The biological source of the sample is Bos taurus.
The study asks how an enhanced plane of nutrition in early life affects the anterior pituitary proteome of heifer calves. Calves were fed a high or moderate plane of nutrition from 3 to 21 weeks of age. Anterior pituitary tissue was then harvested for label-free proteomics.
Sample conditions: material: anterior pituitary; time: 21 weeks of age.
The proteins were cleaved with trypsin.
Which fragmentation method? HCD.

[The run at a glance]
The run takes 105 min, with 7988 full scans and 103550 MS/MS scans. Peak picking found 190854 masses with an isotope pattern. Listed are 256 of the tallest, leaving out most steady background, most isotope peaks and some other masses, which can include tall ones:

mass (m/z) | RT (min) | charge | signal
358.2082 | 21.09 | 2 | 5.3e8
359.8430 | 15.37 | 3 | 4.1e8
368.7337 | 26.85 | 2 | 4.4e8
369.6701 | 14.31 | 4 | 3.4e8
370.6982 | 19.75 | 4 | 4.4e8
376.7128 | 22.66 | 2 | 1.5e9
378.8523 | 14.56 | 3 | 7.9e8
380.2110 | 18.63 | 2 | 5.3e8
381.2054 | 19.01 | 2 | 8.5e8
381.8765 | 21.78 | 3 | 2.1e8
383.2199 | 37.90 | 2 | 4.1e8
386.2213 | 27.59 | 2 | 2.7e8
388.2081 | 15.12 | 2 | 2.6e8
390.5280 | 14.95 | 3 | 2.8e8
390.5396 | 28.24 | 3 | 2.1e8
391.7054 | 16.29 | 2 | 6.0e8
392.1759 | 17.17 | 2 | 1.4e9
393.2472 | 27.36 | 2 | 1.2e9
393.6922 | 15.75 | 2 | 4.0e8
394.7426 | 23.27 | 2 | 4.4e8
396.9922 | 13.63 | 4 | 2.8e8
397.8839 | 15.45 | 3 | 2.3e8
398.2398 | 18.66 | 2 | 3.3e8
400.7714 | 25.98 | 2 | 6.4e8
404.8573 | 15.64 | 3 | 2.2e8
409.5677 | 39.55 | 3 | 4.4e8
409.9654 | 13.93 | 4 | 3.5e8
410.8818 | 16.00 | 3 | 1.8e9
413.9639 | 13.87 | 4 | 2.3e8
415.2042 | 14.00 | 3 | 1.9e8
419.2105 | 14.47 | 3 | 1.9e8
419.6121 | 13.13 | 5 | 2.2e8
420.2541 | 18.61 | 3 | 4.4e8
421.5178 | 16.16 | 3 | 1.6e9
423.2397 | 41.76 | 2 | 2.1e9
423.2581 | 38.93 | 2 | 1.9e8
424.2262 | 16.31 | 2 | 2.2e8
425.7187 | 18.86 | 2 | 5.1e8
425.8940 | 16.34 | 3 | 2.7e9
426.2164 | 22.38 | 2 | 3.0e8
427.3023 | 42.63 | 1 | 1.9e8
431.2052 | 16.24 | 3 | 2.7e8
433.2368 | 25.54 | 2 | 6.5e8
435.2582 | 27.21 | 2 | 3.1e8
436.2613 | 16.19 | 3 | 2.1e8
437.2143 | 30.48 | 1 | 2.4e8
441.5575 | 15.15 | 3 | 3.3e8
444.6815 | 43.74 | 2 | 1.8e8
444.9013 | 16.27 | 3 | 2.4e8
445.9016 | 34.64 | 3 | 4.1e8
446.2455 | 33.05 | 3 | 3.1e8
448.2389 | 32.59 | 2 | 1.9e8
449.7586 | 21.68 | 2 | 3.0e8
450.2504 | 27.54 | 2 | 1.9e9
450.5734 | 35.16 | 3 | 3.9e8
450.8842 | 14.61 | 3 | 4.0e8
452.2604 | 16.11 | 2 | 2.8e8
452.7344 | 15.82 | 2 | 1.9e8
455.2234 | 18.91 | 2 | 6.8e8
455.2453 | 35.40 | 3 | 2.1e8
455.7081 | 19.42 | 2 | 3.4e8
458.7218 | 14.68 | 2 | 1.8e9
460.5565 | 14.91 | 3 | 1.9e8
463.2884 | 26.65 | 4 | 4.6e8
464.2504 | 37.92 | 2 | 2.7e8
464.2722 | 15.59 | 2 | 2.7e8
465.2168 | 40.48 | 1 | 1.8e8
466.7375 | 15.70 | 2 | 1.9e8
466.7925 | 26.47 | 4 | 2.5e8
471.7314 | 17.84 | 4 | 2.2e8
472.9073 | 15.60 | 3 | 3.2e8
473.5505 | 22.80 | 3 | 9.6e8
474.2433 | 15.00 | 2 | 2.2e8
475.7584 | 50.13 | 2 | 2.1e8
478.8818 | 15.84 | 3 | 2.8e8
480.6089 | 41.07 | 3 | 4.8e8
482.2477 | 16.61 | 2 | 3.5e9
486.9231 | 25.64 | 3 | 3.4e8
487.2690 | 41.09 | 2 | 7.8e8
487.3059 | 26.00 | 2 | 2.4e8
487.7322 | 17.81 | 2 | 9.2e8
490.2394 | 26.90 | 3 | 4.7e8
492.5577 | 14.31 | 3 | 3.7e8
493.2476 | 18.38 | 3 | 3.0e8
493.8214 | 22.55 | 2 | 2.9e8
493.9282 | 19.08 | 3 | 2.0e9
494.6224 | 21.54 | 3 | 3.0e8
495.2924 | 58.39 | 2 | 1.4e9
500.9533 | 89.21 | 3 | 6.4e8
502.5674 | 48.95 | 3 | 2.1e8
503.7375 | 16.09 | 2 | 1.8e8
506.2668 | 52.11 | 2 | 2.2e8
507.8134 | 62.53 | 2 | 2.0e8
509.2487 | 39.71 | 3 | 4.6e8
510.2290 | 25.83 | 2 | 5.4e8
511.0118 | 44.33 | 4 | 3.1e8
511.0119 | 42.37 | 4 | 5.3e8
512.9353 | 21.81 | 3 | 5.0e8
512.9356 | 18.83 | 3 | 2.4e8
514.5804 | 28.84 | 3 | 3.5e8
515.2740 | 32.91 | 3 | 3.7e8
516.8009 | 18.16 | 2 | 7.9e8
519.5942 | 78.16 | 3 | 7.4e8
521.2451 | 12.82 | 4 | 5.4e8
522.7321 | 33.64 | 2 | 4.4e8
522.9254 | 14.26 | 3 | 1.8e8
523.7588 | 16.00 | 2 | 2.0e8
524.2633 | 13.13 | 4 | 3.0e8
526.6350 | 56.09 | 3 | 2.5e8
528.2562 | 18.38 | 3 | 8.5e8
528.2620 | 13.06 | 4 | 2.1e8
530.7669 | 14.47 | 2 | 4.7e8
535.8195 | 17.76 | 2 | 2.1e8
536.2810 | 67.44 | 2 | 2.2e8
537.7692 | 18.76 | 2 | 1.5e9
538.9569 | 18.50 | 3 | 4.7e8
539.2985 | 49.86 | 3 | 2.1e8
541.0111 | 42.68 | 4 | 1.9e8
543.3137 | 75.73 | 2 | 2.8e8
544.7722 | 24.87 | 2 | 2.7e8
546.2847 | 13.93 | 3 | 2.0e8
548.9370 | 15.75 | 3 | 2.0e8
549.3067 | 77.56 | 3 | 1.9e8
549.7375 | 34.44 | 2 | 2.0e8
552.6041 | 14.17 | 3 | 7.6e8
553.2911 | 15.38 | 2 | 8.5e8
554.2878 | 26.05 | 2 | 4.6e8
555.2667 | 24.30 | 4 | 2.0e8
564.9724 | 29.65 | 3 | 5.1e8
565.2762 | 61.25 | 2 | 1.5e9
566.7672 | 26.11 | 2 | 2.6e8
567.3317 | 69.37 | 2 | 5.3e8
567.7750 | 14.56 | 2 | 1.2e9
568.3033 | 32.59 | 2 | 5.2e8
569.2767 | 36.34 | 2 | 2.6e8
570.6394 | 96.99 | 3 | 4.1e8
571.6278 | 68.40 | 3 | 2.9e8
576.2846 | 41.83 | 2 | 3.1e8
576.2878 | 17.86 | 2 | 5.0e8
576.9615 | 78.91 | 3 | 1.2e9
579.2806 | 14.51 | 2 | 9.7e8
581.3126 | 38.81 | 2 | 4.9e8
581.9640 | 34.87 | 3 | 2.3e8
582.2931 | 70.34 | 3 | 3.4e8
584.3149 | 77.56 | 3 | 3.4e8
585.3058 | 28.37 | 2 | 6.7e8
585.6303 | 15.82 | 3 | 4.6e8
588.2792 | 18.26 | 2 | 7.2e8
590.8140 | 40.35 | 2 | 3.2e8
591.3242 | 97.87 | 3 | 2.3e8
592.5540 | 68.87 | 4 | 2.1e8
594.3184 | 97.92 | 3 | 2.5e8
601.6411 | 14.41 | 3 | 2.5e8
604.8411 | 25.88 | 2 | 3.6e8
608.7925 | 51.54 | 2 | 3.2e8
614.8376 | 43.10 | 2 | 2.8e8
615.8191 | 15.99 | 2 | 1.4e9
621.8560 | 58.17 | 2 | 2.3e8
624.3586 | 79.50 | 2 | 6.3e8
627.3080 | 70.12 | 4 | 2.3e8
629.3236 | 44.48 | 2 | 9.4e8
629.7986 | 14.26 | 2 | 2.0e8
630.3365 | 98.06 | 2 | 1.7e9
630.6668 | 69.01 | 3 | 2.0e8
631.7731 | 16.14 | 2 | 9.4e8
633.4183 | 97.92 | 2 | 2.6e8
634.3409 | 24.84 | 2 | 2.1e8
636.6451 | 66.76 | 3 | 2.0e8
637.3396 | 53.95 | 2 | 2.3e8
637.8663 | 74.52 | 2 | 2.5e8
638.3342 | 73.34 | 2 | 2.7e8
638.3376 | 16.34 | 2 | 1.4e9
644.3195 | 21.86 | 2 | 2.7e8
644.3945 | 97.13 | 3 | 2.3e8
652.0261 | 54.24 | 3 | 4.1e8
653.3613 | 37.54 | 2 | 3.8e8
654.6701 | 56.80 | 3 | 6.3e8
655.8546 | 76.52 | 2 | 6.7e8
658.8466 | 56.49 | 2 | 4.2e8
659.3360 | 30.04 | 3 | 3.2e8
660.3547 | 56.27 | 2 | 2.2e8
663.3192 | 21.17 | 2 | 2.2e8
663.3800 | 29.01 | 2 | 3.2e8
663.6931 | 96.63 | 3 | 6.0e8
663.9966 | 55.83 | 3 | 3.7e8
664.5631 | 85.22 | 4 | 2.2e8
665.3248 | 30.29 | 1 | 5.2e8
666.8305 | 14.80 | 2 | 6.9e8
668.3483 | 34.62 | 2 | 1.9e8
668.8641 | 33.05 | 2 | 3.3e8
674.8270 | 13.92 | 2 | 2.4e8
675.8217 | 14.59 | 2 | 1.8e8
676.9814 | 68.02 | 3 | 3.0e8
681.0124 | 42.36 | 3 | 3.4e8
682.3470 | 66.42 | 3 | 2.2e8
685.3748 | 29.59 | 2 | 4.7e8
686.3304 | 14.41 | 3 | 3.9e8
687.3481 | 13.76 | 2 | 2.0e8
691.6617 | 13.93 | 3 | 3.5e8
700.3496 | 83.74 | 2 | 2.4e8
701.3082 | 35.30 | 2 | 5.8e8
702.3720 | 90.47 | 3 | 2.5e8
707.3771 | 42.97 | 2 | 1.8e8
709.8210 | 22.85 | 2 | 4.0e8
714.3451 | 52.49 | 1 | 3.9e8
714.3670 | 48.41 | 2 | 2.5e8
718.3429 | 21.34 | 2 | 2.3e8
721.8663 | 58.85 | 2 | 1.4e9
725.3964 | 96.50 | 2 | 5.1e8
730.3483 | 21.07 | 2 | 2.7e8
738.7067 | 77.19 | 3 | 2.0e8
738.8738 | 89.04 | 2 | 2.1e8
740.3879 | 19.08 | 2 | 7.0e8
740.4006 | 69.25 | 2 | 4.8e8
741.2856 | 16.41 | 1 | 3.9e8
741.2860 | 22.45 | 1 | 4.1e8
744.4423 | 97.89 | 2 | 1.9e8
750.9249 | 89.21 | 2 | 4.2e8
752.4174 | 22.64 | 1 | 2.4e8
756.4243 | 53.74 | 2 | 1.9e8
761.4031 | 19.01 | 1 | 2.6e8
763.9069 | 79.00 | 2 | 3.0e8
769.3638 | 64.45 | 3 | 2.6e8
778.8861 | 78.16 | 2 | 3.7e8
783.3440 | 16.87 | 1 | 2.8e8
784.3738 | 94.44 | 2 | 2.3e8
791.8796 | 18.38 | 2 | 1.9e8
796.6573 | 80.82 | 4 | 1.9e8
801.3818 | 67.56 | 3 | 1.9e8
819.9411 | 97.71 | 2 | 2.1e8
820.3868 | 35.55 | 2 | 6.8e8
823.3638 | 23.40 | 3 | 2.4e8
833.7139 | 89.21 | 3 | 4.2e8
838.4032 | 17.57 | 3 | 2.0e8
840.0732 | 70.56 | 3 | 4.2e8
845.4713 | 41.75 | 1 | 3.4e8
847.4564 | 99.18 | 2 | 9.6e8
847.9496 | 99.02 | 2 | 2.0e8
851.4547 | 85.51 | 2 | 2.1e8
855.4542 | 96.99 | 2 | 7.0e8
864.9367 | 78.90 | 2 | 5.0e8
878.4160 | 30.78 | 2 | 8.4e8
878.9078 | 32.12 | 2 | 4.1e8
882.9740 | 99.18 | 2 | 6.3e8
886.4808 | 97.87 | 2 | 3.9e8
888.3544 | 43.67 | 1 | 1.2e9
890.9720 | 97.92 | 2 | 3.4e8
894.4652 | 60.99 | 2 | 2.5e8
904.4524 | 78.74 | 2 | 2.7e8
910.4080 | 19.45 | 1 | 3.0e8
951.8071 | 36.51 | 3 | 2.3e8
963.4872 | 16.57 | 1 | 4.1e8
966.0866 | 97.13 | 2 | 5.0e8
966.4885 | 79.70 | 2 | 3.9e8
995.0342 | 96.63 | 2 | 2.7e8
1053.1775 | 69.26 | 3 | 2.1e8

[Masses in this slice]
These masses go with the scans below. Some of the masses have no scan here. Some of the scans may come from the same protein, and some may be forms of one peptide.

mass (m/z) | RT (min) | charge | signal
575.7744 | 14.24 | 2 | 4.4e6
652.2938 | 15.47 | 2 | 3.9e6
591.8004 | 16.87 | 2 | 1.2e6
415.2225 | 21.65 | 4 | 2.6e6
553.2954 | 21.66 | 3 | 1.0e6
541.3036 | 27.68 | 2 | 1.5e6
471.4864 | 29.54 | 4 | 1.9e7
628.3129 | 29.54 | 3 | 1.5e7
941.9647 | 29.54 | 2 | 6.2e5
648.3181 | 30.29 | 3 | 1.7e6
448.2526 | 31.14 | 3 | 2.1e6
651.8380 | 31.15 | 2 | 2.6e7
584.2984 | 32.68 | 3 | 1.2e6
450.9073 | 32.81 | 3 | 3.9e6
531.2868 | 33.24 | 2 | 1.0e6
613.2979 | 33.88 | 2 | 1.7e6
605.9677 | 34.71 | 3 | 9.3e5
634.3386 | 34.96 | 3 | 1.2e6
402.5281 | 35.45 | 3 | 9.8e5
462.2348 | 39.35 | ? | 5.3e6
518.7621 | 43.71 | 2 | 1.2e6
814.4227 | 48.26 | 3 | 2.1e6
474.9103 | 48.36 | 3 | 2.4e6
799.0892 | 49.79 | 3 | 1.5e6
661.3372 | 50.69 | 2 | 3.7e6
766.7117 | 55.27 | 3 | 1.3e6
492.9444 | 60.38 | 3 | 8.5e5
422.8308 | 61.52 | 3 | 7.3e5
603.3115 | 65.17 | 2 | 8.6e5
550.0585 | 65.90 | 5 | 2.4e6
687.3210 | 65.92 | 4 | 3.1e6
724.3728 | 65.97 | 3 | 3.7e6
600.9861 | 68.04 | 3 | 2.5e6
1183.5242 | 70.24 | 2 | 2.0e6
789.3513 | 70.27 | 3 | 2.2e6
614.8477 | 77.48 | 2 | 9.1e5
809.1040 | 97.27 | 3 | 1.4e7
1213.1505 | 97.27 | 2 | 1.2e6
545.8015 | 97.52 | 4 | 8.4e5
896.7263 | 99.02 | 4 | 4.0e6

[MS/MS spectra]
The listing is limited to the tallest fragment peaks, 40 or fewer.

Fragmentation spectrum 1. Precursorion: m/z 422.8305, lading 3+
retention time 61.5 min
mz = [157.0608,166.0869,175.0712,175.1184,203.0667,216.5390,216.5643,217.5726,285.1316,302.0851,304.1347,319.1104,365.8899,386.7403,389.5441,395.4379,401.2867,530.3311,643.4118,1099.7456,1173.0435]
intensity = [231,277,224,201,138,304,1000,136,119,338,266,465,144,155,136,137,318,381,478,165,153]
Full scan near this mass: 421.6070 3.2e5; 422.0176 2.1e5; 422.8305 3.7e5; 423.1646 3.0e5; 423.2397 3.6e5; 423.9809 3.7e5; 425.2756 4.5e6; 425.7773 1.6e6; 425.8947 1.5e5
First choice: ESC(+57.02)GFDYC(+57.02)TK
Probability: 50%
Annotated peaks: no assignments

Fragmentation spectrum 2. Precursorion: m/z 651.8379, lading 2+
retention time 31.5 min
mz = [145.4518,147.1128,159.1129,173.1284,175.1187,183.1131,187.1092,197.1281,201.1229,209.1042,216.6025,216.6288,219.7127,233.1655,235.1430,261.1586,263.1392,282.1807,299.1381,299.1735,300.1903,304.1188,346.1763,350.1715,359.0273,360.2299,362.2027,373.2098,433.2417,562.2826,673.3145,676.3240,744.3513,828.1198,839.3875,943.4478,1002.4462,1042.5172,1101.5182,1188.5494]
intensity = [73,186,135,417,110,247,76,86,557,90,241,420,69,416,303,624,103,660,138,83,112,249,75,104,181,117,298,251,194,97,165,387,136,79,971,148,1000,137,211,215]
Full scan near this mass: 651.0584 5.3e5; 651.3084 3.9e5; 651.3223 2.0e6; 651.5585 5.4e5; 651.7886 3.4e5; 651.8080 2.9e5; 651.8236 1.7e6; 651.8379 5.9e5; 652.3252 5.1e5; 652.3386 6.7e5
First choice: LFVAQAGGADPEK
Probability: 99%
Annotated peaks: y1 at 147.11; a2 at 233.17; b2 at 261.16; internal VAQ at 299.17; b3 at 360.23; y3 at 373.21; y7 at 673.31; y8 at 744.35; y10 at 943.45; y11 at 1042.52
Further peaks fit a co-eluting peptide: ISVYYNEATGGK (2+), giving b2 at 201.12; b3 at 300.19; y4 at 362.20; y5 at 433.24; y6 at 562.28; y7 at 676.32; y8 at 839.39; y9 at 1002.45; y10 at 1101.52; y11 at 1188.55

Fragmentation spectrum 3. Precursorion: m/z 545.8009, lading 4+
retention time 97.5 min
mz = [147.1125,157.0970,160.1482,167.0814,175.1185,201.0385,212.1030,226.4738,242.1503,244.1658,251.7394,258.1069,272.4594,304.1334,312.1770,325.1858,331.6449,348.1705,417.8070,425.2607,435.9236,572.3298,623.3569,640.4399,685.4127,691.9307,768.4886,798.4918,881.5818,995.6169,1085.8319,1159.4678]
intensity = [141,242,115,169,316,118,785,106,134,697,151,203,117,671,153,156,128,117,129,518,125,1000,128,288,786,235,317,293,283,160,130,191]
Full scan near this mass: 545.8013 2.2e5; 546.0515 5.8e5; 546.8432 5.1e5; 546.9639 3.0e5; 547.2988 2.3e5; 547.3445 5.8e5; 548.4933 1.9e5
First choice: SPNTDREVLQELILFLHR
Probability: 90%
Annotated peaks: a2 at 157.10; b2-H2O at 167.08; y1 at 175.12; y2 at 312.18; y3 at 425.26; y4 at 572.33; y5 at 685.41; y6 at 798.49

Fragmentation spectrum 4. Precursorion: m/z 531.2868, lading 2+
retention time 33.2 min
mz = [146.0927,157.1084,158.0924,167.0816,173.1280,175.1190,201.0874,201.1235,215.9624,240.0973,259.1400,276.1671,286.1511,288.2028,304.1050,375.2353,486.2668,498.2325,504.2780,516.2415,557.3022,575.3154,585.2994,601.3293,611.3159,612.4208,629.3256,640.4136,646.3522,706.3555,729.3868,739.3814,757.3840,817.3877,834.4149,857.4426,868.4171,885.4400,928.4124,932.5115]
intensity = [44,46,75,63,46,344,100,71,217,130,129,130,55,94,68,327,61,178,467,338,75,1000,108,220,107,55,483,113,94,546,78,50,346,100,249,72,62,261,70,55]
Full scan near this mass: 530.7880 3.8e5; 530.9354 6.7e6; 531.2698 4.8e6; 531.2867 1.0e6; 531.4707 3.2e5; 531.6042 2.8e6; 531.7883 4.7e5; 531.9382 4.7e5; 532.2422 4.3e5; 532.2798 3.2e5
First choice: LEMLAASQAK
Probability: 90%
Annotated peaks: y2-NH3 at 201.12; y5-H2O at 486.27; y5 at 504.28; y6-H2O at 557.30; y6 at 575.32; b6-H2O at 611.32; b6 at 629.33
Further peaks fit a co-eluting peptide: ERETLQQMAEVTR (3+), giving y1 at 175.12; y2 at 276.17; b2 at 286.15; y3 at 375.24; b4 at 516.24; y6 at 706.36; b6 at 757.38; y7 at 834.41; b7 at 885.44

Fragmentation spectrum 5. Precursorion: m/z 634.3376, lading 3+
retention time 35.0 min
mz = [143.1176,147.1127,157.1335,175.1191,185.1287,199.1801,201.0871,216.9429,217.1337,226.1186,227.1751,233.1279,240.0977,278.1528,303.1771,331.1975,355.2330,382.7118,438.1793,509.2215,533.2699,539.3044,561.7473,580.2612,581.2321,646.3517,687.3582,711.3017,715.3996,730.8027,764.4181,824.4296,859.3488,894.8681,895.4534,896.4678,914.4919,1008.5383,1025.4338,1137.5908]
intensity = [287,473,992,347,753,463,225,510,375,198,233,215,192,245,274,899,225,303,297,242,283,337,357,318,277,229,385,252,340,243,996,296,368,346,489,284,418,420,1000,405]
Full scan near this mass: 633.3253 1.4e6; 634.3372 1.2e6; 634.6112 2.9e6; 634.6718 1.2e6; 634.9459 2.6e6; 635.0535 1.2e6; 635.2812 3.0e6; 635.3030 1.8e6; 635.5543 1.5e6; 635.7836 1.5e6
First choice: (+42.01)-AQERPSLALEPQHVQR
Probability: 90%
Annotated peaks: y1 at 175.12; y2 at 303.18; y6++ at 382.71; y4 at 539.30; y6 at 764.42; b7 at 824.43; b8 at 895.45; b9 at 1008.54; b10 at 1137.59
Further peaks fit a co-eluting peptide: LLQAQGVEVPSK (2+), giving y1 at 147.11; b2 at 227.18; y3 at 331.20; b3 at 355.23; y7 at 715.40; y9 at 914.49

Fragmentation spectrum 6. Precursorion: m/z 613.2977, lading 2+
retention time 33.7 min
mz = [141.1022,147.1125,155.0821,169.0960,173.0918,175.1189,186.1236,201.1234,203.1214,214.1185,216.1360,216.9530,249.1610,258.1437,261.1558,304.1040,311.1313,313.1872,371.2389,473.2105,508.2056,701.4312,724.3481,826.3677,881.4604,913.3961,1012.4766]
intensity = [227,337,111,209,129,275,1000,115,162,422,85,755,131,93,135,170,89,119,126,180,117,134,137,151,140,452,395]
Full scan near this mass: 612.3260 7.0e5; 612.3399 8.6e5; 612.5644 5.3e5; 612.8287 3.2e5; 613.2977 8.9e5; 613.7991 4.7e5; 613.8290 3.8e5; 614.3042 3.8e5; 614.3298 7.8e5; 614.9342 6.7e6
First choice: NVVSDC(+57.02)SAFVK
Probability: 90%
Annotated peaks: y1 at 147.11; a2 at 186.12; b2 at 214.12; b3 at 313.19; y7 at 826.37; y9 at 1012.48

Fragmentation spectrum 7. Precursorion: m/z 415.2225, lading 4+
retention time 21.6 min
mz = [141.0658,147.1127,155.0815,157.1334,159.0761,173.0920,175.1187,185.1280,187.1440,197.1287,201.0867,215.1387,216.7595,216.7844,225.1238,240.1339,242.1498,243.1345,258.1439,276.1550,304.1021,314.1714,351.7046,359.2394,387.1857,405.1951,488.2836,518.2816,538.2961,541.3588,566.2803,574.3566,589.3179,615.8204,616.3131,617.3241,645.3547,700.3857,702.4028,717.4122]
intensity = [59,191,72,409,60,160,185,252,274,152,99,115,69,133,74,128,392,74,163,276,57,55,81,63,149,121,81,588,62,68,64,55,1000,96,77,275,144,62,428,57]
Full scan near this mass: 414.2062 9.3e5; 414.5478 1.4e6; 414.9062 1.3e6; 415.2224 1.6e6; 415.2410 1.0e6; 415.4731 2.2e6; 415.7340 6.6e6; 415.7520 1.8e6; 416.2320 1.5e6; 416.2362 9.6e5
First choice: LGEKVEDNTMPIRR
Probability: 90%
Annotated peaks: y1 at 175.12; y4 at 541.36; y9++ at 566.28; y10++ at 615.82

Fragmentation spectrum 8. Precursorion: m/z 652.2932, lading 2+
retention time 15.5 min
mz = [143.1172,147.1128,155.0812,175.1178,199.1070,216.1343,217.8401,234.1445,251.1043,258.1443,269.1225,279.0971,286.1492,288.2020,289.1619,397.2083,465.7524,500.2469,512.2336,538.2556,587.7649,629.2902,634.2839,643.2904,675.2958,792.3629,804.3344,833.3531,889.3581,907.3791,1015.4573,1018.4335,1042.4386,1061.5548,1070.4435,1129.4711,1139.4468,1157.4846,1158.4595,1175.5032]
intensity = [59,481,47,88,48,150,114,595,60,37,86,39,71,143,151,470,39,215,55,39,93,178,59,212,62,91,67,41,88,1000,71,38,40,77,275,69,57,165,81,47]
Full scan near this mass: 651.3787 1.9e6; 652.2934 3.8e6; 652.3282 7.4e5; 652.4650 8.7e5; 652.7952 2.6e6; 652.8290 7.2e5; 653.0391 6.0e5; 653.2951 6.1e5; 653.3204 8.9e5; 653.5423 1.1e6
First choice: ERVDEYDYSK
Probability: 99%
Annotated peaks: y1 at 147.11; y2-H2O at 216.13; y2 at 234.14; internal YS at 251.10; b2-NH3 at 269.12; internal YD at 279.10; b2 at 286.15; y3 at 397.21; b4 at 500.25; y4 at 512.23; y9++ at 587.76; b5 at 629.29; precursor-H2O++ at 643.29; y5 at 675.30; b6 at 792.36; y6 at 804.33; b7-H2O at 889.36; b7 at 907.38; y8 at 1018.43; b8 at 1070.44; b9-H2O at 1139.45; b9 at 1157.48

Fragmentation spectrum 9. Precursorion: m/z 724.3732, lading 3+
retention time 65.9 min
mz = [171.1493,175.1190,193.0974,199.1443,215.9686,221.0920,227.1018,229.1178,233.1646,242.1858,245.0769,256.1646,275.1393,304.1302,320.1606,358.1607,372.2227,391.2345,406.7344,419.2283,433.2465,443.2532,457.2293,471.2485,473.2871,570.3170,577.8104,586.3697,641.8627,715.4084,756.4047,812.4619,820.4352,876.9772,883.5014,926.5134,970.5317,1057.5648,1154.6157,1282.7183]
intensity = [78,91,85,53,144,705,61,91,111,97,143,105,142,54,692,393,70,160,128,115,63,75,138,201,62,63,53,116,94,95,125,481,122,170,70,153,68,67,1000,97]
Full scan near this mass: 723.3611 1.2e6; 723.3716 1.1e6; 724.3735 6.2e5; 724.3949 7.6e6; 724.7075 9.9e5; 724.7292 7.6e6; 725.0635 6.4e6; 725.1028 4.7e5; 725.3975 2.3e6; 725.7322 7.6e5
First choice: IFSFDGRDVLQHPTWPQK
Probability: 60%
Annotated peaks: a2 at 233.16; y3 at 372.22; y6 at 756.40

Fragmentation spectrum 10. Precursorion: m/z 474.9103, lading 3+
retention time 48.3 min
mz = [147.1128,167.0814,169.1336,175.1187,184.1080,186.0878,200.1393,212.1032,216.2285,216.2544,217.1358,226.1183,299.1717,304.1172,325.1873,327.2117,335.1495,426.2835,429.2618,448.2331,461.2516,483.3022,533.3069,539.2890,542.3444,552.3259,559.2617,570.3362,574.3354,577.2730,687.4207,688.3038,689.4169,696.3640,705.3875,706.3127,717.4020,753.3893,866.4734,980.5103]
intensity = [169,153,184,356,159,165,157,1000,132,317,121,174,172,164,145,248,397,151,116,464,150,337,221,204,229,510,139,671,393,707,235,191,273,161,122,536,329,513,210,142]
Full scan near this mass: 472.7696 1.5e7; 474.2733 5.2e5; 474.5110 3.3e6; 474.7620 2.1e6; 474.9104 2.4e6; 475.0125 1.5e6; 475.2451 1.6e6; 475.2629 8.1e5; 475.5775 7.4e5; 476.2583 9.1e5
First choice: RGIVGSFEELC(+57.02)R
Probability: 99%
Annotated peaks: y1 at 175.12; b3 at 327.21; y2 at 335.15; b4 at 426.28; y3 at 448.23; b5 at 483.30; b6-H2O at 552.33; y4-H2O at 559.26; b6 at 570.34; y4 at 577.27; y5-H2O at 688.30; y5 at 706.31; b7 at 717.40
Further peaks fit a co-eluting peptide: FKGQILMPNIGYGSNKK (4+), giving y1 at 147.11; b4 at 461.25; y5 at 533.31; b5 at 574.34; b6 at 687.42; y6 at 696.36; y7 at 753.39; y8 at 866.47; y9 at 980.51

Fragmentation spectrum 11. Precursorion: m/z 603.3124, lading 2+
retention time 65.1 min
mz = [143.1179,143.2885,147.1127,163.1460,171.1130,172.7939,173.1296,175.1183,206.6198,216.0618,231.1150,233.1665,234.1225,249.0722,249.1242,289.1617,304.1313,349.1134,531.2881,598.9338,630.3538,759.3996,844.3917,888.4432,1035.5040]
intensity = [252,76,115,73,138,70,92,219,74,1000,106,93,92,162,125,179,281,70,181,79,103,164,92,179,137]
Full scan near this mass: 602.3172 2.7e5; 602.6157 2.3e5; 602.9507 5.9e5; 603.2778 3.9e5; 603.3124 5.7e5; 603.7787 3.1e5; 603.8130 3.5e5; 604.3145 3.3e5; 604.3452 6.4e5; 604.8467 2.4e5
First choice: VAFEELLDNR
Probability: 99%
Annotated peaks: a2 at 143.12; b2 at 171.11; y1 at 175.12; y2 at 289.16; y5 at 630.35; y6 at 759.40; y7 at 888.44; y8 at 1035.50

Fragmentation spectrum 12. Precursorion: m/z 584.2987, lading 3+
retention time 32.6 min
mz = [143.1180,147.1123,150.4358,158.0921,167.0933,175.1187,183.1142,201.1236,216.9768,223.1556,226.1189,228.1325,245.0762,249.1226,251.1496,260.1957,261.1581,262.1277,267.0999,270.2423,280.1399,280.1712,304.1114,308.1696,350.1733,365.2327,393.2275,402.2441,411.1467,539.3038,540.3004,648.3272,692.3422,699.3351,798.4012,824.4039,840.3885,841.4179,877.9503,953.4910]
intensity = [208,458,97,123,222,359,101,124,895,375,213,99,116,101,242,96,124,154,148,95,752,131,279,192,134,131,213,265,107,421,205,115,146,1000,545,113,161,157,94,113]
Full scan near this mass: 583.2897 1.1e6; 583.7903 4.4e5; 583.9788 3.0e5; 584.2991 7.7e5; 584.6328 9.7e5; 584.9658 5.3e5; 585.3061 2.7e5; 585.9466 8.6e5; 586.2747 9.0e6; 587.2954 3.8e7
First choice: AAHIFNEGLVC(+57.02)HQVR
Probability: 99%
Annotated peaks: y1-NH3 at 158.09; y1 at 175.12; internal HI-CO at 223.16; internal QV at 228.13; internal HI at 251.15; internal IF at 261.16; b3-H2O at 262.13; b3 at 280.14; y5++ at 350.17; b4 at 393.23; y3 at 402.24; y4 at 539.30; b5 at 540.30; y5 at 699.34; y6 at 798.40; b8 at 840.39; b9 at 953.49

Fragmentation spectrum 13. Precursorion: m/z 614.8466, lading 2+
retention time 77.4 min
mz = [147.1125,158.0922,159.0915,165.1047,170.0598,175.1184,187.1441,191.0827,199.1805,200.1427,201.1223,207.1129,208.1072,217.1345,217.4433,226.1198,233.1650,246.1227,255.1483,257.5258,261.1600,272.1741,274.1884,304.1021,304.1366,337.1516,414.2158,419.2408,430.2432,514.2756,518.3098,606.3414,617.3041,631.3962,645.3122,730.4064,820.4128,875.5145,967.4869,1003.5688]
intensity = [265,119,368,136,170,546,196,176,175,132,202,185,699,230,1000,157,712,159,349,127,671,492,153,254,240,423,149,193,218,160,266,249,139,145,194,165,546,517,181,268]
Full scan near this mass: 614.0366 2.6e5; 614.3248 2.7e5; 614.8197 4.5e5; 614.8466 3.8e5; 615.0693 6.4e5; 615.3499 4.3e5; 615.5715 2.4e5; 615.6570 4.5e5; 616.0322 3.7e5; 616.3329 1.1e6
First choice: QPQPFLVLMR
Probability: 99%
Annotated peaks: y1-NH3 at 158.09; y1 at 175.12; b2-H2O at 208.11; b2 at 226.12; b3-NH3 at 337.15; y3 at 419.24; y4 at 518.31; precursor-NH3++ at 606.34; y5 at 631.40; y7 at 875.51; y8 at 1003.57

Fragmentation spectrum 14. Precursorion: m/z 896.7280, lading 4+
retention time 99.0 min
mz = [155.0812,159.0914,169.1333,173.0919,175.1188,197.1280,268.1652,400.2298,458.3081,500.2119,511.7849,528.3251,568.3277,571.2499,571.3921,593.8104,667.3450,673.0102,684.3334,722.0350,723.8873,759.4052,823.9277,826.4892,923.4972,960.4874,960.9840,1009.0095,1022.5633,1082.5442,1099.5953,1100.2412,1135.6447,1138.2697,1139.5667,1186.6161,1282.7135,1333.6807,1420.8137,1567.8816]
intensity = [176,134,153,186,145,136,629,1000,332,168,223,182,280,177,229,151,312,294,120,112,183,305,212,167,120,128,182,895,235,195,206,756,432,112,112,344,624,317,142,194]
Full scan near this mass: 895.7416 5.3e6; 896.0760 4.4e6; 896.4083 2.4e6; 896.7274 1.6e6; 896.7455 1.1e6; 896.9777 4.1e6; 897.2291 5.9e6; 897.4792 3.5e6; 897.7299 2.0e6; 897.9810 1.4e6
First choice: ATLPVVNLRDEVLFPSWEALFSGSEGQLKPGAR
Probability: 90%
Annotated peaks: b2-H2O at 155.08; immonium W at 159.09; internal PV-CO at 169.13; b2 at 173.09; y1 at 175.12; internal PV at 197.13; b3-H2O at 268.17; y4 at 400.23; internal PSWE at 500.21; y5 at 528.33; internal PSWEA at 571.25; y12++ at 593.81; y13++ at 667.35; y19+++ at 673.01; internal PSWEAL at 684.33; y20+++ at 722.04; y14++ at 723.89; y15++ at 759.41; y16++ at 823.93; y8 at 826.49; y18++ at 960.49; y18++ isotope at 960.98; y19++ at 1009.01; y20++ at 1082.54; y30+++ at 1100.24; y12 at 1186.62; y13 at 1333.68; b13 at 1420.81; b14 at 1567.88

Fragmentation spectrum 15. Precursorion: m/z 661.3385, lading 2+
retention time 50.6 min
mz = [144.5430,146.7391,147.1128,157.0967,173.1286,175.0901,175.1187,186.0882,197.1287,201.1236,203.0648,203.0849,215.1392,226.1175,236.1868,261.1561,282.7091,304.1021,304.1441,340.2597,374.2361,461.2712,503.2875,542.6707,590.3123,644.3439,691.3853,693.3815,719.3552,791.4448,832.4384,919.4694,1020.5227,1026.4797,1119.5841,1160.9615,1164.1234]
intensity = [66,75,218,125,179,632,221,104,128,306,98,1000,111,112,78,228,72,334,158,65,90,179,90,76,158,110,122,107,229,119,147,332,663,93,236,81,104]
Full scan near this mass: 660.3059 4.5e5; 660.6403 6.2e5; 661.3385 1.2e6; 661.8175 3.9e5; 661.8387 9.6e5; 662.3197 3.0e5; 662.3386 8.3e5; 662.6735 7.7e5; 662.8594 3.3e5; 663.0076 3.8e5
First choice: AMVTSLEESLNK
Probability: 99%
Annotated peaks: y1 at 147.11; internal VT-CO at 173.13; a2 at 175.09; internal VT at 201.12; b2 at 203.08; y2 at 261.16; y3 at 374.24; y4 at 461.27; y5 at 590.31; y6 at 719.36; y7 at 832.44; y8 at 919.47; y9 at 1020.52; y10 at 1119.58

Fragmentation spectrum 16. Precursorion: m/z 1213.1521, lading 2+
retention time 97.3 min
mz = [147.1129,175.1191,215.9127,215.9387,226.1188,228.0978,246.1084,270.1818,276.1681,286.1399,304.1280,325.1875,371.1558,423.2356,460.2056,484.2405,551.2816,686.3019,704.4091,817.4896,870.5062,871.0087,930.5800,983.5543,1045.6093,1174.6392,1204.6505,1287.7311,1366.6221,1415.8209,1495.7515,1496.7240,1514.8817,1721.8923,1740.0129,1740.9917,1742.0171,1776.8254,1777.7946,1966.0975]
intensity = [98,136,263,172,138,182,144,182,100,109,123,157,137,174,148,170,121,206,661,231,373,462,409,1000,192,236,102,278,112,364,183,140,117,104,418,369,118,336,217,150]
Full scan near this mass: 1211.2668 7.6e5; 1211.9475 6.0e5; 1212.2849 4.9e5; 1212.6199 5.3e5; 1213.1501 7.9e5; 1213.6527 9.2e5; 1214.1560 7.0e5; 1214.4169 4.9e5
First choice: SSAVDPEPQVKLEDILPLAFTR
Probability: 99%
Annotated peaks: y1 at 175.12; internal PQ at 226.12; b3-H2O at 228.10; b3 at 246.11; y2 at 276.17; internal AVD at 286.14; internal PQV at 325.19; y3 at 423.24; b5 at 460.21; internal PEPQV at 551.28; b7 at 686.30; y6 at 704.41; y7 at 817.49; y15++ at 870.51; y15++ isotope at 871.01; y8 at 930.58; y17++ at 983.55; y9 at 1045.61; y10 at 1174.64; precursor-NH3++ at 1204.65; y11 at 1287.73; y12 at 1415.82; b14 at 1495.75; y13 at 1514.88; b16 at 1721.89; y15 at 1740.01; y17 at 1966.10

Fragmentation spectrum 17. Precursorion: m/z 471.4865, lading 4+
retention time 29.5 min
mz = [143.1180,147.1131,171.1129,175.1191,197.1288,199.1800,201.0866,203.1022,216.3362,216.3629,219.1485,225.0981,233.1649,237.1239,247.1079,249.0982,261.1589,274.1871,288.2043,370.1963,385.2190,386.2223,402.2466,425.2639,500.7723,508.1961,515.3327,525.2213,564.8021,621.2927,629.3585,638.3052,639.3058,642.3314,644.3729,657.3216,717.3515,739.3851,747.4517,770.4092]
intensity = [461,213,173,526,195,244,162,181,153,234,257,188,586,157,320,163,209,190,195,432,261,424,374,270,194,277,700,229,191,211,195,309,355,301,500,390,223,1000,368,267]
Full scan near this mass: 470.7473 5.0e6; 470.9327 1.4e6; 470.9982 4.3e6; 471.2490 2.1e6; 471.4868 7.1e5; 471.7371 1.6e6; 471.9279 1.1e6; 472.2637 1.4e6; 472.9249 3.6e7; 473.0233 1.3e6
First choice: QHMQLLYTEPGATHTR
Probability: 90%
Annotated peaks: y1 at 175.12; b2-NH3 at 249.10; y7++ at 370.20; b4-NH3 at 508.20; b4 at 525.22; b5 at 638.31; y6 at 642.33; y7 at 739.39
Further peaks fit a co-eluting peptide: KPNTESLELQVR (3+), giving y2 at 274.19; y3 at 402.25; y4 at 515.33; y5 at 644.37; b6 at 657.32; b7 at 770.41

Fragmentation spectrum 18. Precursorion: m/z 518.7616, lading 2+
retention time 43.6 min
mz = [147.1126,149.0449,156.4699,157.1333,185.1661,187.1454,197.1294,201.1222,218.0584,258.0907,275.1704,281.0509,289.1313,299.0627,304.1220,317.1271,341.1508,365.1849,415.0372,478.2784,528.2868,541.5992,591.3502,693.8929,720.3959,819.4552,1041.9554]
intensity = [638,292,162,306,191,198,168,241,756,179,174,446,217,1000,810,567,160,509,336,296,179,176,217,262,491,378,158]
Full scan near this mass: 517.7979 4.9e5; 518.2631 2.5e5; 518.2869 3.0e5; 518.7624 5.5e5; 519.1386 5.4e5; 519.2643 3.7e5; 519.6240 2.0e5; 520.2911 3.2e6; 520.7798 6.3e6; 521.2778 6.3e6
First choice: C(+57.02)GVEIISMK
Probability: 99%
Annotated peaks: y1 at 147.11; internal IS at 201.12; b2 at 218.06; a3 at 289.13; b3 at 317.13; y3 at 365.18; y5 at 591.35; y6 at 720.40; y7 at 819.46

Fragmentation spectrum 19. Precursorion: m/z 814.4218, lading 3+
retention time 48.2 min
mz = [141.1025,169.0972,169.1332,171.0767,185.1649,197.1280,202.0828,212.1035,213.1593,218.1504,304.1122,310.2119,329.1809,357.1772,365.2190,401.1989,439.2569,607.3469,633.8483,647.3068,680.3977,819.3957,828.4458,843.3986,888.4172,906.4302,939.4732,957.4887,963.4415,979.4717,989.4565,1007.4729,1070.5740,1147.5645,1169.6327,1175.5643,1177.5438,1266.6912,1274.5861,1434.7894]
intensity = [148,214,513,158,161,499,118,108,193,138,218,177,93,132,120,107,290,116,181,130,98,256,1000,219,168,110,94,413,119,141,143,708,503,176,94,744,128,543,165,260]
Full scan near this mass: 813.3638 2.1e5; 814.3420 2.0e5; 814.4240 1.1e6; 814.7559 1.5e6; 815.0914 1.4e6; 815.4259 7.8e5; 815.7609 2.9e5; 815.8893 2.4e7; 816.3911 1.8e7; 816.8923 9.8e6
First choice: RSSTSQTASTPAPVIEPAEAIEAK
Probability: 90%
Annotated peaks: internal PA-CO at 141.10; internal PA at 169.10; internal PV-CO at 169.13; internal VI-CO at 185.16; internal PV at 197.13; internal VI at 213.16; y2 at 218.15; internal PVI at 310.21; y3-H2O at 329.18; internal ASTP at 357.18; internal PAPV at 365.22; b8-H2O++ at 401.20; internal PVIE at 439.26; internal PAPVIE at 607.35; y12++ at 633.85; b6 at 647.31; b8 at 819.40; y8 at 828.45; b9-H2O at 888.42; b9 at 906.43; y9-H2O at 939.47; y9 at 957.49; b10-H2O at 989.46; b10 at 1007.47; y10 at 1070.57; a12 at 1147.56; y11 at 1169.63; b12 at 1175.56; y12 at 1266.69; y14 at 1434.79

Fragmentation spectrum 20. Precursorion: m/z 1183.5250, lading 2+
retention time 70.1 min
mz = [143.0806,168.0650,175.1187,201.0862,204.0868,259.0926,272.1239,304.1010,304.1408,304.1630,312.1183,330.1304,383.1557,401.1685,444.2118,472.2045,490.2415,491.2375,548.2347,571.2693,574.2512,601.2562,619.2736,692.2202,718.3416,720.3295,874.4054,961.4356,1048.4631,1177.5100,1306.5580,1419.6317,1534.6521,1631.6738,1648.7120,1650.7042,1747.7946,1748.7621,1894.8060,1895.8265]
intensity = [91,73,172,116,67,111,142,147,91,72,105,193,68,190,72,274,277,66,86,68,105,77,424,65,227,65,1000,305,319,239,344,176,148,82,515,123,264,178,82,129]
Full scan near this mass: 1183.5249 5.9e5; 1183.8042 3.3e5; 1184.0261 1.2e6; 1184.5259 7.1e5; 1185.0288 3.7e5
First choice: AAEEAFVNDIEESSPGTEWER
Probability: 99%
Annotated peaks: b2 at 143.08; y1 at 175.12; internal AE at 201.09; internal EE at 259.09; b3 at 272.12; y2 at 304.16; internal AEE-H2O at 312.12; internal AEE at 330.13; b4-H2O at 383.16; b4 at 401.17; a5 at 444.21; b5 at 472.20; y3 at 490.24; b6-H2O at 601.26; b6 at 619.27; b7 at 718.34; y5 at 720.33; y7 at 874.41; y8 at 961.44; y9 at 1048.46; y10 at 1177.51; y11 at 1306.56; y12 at 1419.63; y13 at 1534.65; y14-NH3 at 1631.67; y14 at 1648.71

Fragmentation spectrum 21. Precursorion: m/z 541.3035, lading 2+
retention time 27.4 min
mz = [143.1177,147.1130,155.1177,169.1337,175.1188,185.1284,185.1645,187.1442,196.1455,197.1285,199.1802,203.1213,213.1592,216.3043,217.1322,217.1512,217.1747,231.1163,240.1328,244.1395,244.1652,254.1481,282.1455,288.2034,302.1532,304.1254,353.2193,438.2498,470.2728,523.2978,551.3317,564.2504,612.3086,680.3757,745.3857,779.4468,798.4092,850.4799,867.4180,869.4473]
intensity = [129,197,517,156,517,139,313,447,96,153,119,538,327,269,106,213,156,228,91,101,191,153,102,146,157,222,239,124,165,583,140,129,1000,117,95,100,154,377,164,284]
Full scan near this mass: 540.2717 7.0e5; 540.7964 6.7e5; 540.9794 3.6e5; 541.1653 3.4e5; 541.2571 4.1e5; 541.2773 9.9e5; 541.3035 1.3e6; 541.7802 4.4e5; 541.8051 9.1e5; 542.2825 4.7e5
First choice: VLASVPGPEGR
Probability: 99%
Annotated peaks: y1 at 175.12; a2 at 185.16; b2 at 213.16; internal VPG at 254.15; b4-H2O at 353.22; y6 at 612.31; y8 at 798.41; y9 at 869.45

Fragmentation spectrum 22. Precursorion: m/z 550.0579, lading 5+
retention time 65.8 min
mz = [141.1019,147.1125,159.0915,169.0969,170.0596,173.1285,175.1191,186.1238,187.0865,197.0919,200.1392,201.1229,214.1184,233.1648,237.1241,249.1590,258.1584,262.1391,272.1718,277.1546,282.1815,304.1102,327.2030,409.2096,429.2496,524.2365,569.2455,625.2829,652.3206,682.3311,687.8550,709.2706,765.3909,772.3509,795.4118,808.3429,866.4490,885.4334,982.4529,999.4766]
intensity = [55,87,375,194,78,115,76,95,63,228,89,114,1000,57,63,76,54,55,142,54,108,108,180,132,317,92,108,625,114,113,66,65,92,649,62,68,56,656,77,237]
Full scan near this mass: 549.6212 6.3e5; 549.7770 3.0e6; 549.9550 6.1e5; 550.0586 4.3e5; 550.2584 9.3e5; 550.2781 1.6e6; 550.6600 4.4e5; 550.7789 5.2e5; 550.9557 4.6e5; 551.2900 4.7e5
First choice: NYHMYVYPVHWQFSELDQHPR
Probability: 90%
Annotated peaks: immonium W at 159.09; y1 at 175.12; y2 at 272.17; y5 at 652.32; b5 at 709.27; y6 at 765.39; b6 at 808.34
Further peaks fit a co-eluting peptide: VNLFTDFDK (2+), giving y1 at 147.11; b2 at 214.12; y2 at 262.14; b3 at 327.20; y3 at 409.21; y4 at 524.24; y5 at 625.28; y6 at 772.35; y7 at 885.43; y8 at 999.48

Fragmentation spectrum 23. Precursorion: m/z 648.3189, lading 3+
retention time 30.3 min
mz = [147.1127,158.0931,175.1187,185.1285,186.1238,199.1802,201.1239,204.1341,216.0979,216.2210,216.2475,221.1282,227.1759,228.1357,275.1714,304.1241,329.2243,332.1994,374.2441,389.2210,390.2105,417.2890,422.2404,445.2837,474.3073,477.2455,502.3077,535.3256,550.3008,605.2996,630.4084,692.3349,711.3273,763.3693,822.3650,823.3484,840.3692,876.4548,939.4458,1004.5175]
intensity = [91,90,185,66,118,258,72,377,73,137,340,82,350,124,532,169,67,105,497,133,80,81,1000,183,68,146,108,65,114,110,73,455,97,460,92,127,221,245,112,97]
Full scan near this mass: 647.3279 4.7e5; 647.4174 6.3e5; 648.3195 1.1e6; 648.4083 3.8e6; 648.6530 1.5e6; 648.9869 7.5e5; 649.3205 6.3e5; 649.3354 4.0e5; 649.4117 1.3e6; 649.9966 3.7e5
First choice: QHLSNMEVQLASQSSQR
Probability: 99%
Annotated peaks: y1-NH3 at 158.09; y1 at 175.12; y3 at 390.21; y4 at 477.25; y5 at 605.30; y6 at 692.33; b6 at 711.33; y7 at 763.37; b7-H2O at 822.37; b7-NH3 at 823.35; b7 at 840.37; y8 at 876.45; b8 at 939.45; y9 at 1004.52

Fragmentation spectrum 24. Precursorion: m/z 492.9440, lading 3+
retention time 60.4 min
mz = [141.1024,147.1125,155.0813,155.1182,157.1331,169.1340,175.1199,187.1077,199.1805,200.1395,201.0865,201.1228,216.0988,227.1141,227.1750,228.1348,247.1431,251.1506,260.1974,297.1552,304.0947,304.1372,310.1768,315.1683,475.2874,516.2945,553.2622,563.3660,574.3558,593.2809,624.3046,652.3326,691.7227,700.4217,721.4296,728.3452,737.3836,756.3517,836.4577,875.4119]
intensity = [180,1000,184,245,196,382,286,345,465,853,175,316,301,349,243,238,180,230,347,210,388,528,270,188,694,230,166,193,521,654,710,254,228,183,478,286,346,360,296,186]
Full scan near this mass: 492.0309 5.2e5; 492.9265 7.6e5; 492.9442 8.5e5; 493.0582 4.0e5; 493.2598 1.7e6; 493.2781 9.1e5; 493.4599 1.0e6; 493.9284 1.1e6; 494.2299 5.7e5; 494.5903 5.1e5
First choice: NLATQLDSAFIRK
Probability: 75%
Annotated peaks: y1 at 147.11; a2 at 200.14; b2 at 228.13; y4 at 563.37; y6 at 721.43; y7 at 836.46

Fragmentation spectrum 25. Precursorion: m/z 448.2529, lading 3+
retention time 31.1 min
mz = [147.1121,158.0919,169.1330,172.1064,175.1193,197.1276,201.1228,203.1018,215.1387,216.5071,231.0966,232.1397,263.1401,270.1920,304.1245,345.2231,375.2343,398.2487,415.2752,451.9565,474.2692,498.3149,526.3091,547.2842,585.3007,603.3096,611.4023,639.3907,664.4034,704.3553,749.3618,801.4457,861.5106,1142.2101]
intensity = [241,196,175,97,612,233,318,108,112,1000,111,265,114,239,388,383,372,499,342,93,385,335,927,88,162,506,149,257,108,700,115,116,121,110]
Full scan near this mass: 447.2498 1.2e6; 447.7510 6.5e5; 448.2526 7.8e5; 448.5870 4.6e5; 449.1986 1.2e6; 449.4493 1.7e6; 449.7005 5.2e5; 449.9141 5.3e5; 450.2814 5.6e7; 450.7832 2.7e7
First choice: RIQQLTEELGR
Probability: 99%
Annotated peaks: y1-NH3 at 158.09; y1 at 175.12; internal LT-H2O at 197.13; internal TE-CO at 203.10; internal LT at 215.14; internal TE at 231.10; y2 at 232.14; b2 at 270.19; y3 at 345.22; b3 at 398.25; y4 at 474.27; a4 at 498.31; b4 at 526.31; y5-H2O at 585.30; y5 at 603.31; b5 at 639.39; y6 at 704.36

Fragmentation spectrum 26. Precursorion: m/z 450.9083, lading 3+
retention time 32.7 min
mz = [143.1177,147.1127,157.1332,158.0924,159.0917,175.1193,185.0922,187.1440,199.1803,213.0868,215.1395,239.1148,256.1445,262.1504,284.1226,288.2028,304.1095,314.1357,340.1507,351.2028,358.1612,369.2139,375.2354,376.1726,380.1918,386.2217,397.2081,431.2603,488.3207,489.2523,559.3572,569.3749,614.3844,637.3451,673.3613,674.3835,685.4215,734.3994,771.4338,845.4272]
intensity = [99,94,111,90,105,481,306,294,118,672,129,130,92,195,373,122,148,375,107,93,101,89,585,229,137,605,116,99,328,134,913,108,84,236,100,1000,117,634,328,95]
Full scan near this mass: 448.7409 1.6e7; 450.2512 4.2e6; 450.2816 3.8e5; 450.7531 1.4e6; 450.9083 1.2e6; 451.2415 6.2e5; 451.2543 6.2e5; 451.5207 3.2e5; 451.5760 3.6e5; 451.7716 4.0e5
First choice: HTHIQPWYLR
Probability: 99%
Annotated peaks: y1-NH3 at 158.09; immonium W at 159.09; y1 at 175.12; b2 at 239.11; y2 at 288.20; b3-H2O at 358.16; b3 at 376.17; b4 at 489.25; y4 at 637.35; y5 at 734.40; y6-NH3 at 845.43
Further peaks fit a co-eluting peptide: GAPDAILSR (2+), giving y2 at 262.15; y3 at 375.24; y4 at 488.32; y5 at 559.36; y6 at 674.38; y7 at 771.43

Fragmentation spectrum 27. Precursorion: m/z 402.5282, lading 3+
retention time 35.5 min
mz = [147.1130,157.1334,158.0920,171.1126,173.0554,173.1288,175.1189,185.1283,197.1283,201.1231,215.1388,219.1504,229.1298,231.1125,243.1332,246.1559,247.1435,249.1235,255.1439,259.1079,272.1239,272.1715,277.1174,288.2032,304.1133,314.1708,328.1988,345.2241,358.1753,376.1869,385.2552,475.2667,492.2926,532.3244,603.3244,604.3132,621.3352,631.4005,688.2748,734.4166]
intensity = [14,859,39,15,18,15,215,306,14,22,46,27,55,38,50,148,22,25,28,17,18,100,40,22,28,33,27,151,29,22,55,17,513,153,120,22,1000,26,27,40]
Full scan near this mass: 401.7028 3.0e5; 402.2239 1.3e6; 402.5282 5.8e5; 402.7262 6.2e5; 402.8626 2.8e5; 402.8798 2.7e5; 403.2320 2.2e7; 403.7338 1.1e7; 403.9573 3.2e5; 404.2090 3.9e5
First choice: WRDDDFVPR
Probability: 90%
Annotated peaks: y1-NH3 at 158.09; y1 at 175.12; y2-NH3 at 255.14; y2 at 272.17; b5 at 688.27
Further peaks fit a co-eluting peptide: ALEFVAR (2+), giving b2 at 185.13; y2 at 246.16; b3 at 314.17; y3 at 345.22; y4 at 492.29; y5 at 621.34; y6 at 734.42

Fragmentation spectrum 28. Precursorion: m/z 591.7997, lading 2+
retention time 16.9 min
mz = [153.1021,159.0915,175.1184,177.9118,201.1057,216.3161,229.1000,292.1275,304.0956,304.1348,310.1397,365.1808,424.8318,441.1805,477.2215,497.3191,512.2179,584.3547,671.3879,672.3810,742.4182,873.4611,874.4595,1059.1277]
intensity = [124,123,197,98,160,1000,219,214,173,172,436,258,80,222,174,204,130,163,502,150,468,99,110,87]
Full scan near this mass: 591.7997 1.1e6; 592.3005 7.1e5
First choice: (-17.03)-QTPMASSPRPK
Probability: 99%
Annotated peaks: internal PM-CO at 201.11; internal PM at 229.10; b3-H2O at 292.13; b3 at 310.14; b4 at 441.18; y4 at 497.32; b5 at 512.22; y5 at 584.35; y6 at 671.39; y7 at 742.42; y8 at 873.46; y8 isotope at 874.46

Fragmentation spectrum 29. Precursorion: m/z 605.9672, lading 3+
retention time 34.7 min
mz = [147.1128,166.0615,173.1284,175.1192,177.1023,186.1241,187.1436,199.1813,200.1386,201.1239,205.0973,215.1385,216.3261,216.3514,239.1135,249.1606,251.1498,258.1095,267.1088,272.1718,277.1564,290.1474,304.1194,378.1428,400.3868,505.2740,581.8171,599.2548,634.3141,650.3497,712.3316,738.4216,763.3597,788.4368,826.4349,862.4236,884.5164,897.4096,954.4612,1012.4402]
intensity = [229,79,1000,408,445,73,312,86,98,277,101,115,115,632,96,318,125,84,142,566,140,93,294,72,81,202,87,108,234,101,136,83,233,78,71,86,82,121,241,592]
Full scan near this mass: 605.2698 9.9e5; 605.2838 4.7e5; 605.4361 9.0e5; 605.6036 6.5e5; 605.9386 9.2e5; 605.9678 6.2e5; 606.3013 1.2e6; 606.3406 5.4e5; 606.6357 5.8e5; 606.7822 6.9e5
First choice: GFQEHIIEVEESKDR
Probability: 99%
Annotated peaks: y1 at 175.12; a2 at 177.10; b2 at 205.10; y2 at 290.15; y4 at 505.27; b5 at 599.25; y5 at 634.31; b6 at 712.33; y6 at 763.36; y7 at 862.42; b8 at 954.46

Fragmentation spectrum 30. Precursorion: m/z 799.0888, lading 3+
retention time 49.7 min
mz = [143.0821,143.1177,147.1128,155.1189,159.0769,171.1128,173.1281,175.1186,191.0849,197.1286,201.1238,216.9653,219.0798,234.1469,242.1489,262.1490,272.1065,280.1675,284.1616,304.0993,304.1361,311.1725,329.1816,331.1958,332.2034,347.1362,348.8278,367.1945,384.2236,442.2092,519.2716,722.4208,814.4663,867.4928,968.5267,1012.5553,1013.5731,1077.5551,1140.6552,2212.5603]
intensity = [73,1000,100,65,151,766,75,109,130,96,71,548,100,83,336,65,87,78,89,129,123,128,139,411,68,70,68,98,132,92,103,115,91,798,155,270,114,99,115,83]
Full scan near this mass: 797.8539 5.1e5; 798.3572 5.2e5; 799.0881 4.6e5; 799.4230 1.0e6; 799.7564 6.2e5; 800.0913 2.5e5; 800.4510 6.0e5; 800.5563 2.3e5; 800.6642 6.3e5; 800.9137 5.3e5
First choice: GIASMSDPPTANIKPTPVVSTPSK
Probability: 99%
Annotated peaks: a2 at 143.12; y1 at 147.11; internal AS at 159.08; b2 at 171.11; internal SM-CO at 191.08; internal PV at 197.13; internal SM at 219.08; y2 at 234.15; b3 at 242.15; b4-H2O at 311.17; b4 at 329.18; y3 at 331.20; internal PPTA at 367.19; b5-H2O at 442.21; y5 at 519.27; y8 at 814.47; y17++ at 867.49; y19++ at 968.53; y10 at 1012.56; y21++ at 1077.56; y11 at 1140.66

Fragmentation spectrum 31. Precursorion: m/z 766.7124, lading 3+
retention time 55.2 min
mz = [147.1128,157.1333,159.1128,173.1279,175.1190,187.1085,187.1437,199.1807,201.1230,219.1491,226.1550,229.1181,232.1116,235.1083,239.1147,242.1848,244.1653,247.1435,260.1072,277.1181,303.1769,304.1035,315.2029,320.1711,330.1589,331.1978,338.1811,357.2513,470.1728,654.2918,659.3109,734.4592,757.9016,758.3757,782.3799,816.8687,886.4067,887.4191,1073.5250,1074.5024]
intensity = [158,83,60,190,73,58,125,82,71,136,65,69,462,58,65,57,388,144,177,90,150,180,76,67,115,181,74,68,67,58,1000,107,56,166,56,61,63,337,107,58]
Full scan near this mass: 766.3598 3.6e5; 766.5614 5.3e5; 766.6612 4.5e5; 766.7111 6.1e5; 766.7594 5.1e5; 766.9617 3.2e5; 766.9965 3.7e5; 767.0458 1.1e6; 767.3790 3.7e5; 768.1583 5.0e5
First choice: ALKPPC(+57.02)DLAMQSVEVPGSDGAR
Probability: 90%
Annotated peaks: a2 at 157.13; y1 at 175.12; y3 at 303.18; y7++ at 330.16; internal PPC(+57.02)D at 470.17; internal PPC(+57.02)DLA at 654.29; y7 at 659.31; y8 at 758.38; b7 at 782.38; y9 at 887.42; y11 at 1073.53

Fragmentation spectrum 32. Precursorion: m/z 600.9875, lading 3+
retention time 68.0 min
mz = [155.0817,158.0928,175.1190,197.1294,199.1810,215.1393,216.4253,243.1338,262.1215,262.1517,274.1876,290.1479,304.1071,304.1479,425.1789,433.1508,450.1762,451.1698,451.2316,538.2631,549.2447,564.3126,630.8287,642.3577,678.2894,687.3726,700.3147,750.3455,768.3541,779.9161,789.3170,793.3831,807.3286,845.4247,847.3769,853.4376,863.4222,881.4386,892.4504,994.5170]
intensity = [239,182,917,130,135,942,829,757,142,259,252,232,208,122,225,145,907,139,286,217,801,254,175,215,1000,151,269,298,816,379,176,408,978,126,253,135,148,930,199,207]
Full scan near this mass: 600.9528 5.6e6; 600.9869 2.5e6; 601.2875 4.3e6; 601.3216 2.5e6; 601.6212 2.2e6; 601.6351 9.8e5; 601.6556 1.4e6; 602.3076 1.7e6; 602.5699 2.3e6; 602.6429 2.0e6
First choice: LENALTELEQLRESR
Probability: 90%
Annotated peaks: y1-NH3 at 158.09; y1 at 175.12; a2 at 215.14; b2 at 243.13; y2 at 262.15; y10++ at 630.83; y11++ at 687.37; y13++ at 779.92

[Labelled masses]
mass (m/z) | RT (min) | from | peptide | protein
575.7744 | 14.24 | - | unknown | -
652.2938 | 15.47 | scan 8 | ERVDEYDYSK | SDHA
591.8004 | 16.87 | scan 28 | (-17.03)-QTPMASSPRPK | HP1BP3
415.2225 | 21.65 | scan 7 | LGEKVEDNTMPIRR | HP1BP3
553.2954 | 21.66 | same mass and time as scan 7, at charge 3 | LGEKVEDNTMPIRR | HP1BP3
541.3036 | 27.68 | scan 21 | VLASVPGPEGR | COL18A1
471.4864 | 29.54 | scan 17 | QHMQLLYTEPGATHTR | COL18A1
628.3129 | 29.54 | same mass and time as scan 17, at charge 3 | QHMQLLYTEPGATHTR | COL18A1
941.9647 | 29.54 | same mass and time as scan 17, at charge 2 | QHMQLLYTEPGATHTR | COL18A1
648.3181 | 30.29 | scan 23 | QHLSNMEVQLASQSSQR | TPR
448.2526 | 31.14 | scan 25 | RIQQLTEELGR | TPR
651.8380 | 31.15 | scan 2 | LFVAQAGGADPEK | COL18A1
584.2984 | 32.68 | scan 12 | AAHIFNEGLVC(+57.02)HQVR | MYO1B
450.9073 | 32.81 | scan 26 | HTHIQPWYLR | PTGES2
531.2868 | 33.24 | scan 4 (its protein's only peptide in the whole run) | LEMLAASQAK | ACBD5 (rests on one peptide)
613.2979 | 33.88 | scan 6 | NVVSDC(+57.02)SAFVK | ACSL1
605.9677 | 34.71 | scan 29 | GFQEHIIEVEESKDR | TPR
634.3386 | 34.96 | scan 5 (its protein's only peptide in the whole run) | (+42.01)-AQERPSLALEPQHVQR | CDA (rests on one peptide)
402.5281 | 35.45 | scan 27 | WRDDDFVPR | CUL7
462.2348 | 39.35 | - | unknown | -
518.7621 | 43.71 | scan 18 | C(+57.02)GVEIISMK | ACSL1
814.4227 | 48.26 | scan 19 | RSSTSQTASTPAPVIEPAEAIEAK | TPR
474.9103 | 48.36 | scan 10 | RGIVGSFEELC(+57.02)R | ACSL1
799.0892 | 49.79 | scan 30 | GIASMSDPPTANIKPTPVVSTPSK | TPR
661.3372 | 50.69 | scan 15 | AMVTSLEESLNK | TPR
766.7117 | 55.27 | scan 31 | ALKPPC(+57.02)DLAMQSVEVPGSDGAR | ACSL1
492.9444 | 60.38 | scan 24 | NLATQLDSAFIRK (uncertain) | ALDH3B1, if the peptide is right
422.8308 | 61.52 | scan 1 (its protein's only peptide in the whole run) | ESC(+57.02)GFDYC(+57.02)TK (uncertain) | FBXO5, if the peptide is right (rests on one peptide)
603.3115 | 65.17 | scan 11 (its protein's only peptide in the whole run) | VAFEELLDNR | SEZ6L2 (rests on one peptide)
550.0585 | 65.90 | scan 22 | NYHMYVYPVHWQFSELDQHPR | SPARCL1
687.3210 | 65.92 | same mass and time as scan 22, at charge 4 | NYHMYVYPVHWQFSELDQHPR | SPARCL1
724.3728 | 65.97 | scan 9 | IFSFDGRDVLQHPTWPQK (uncertain) | COL18A1, if the peptide is right
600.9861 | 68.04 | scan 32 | LENALTELEQLRESR | TPR
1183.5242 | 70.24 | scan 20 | AAEEAFVNDIEESSPGTEWER | CLTA
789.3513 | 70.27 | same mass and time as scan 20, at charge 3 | AAEEAFVNDIEESSPGTEWER | CLTA
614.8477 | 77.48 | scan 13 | QPQPFLVLMR | CUL7
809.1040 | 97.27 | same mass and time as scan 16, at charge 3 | SSAVDPEPQVKLEDILPLAFTR | HP1BP3
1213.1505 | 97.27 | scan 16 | SSAVDPEPQVKLEDILPLAFTR | HP1BP3
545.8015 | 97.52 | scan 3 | SPNTDREVLQELILFLHR | CUL7
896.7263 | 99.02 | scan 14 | ATLPVVNLRDEVLFPSWEALFSGSEGQLKPGAR | COL18A1

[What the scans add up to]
- Scans 2, 14, 17 and 21: 4 peptides of Collagen type XVIII alpha 1 chain (COL18A1, F1N6W9). These scans cover residues 566-581, 636-648, 1145-1155 and 1644-1676 of its 1761 residues. Scan 9 may belong here too.
- Scans 3, 13 and 27: 3 peptides of Cullin 7 (CUL7, E1BK00). These scans cover residues 653-662, 708-725 and 1154-1162 of its 1701 residues.
- Scans 6, 10, 18 and 31: 4 peptides of Long-chain-fatty-acid--CoA ligase (ACSL1, A0AAA9TPD6). These scans cover residues 121-142, 312-320, 363-373 and 686-697 of its 769 residues.
- Scans 7, 16 and 28: 3 peptides of Heterochromatin protein 1-binding protein 3 (HP1BP3, Q08DU9). These scans cover residues 30-43, 150-160 and 248-269 of its 555 residues.
- Scans 15, 19, 23, 25, 29, 30 and 32: 7 peptides of Nucleoprotein TPR (TPR, A0AAA9T4R9). These scans cover residues 399-413, 659-673, 720-743, 980-996, 1041-1052, 1441-1451 and 1731-1754 of its 2436 residues.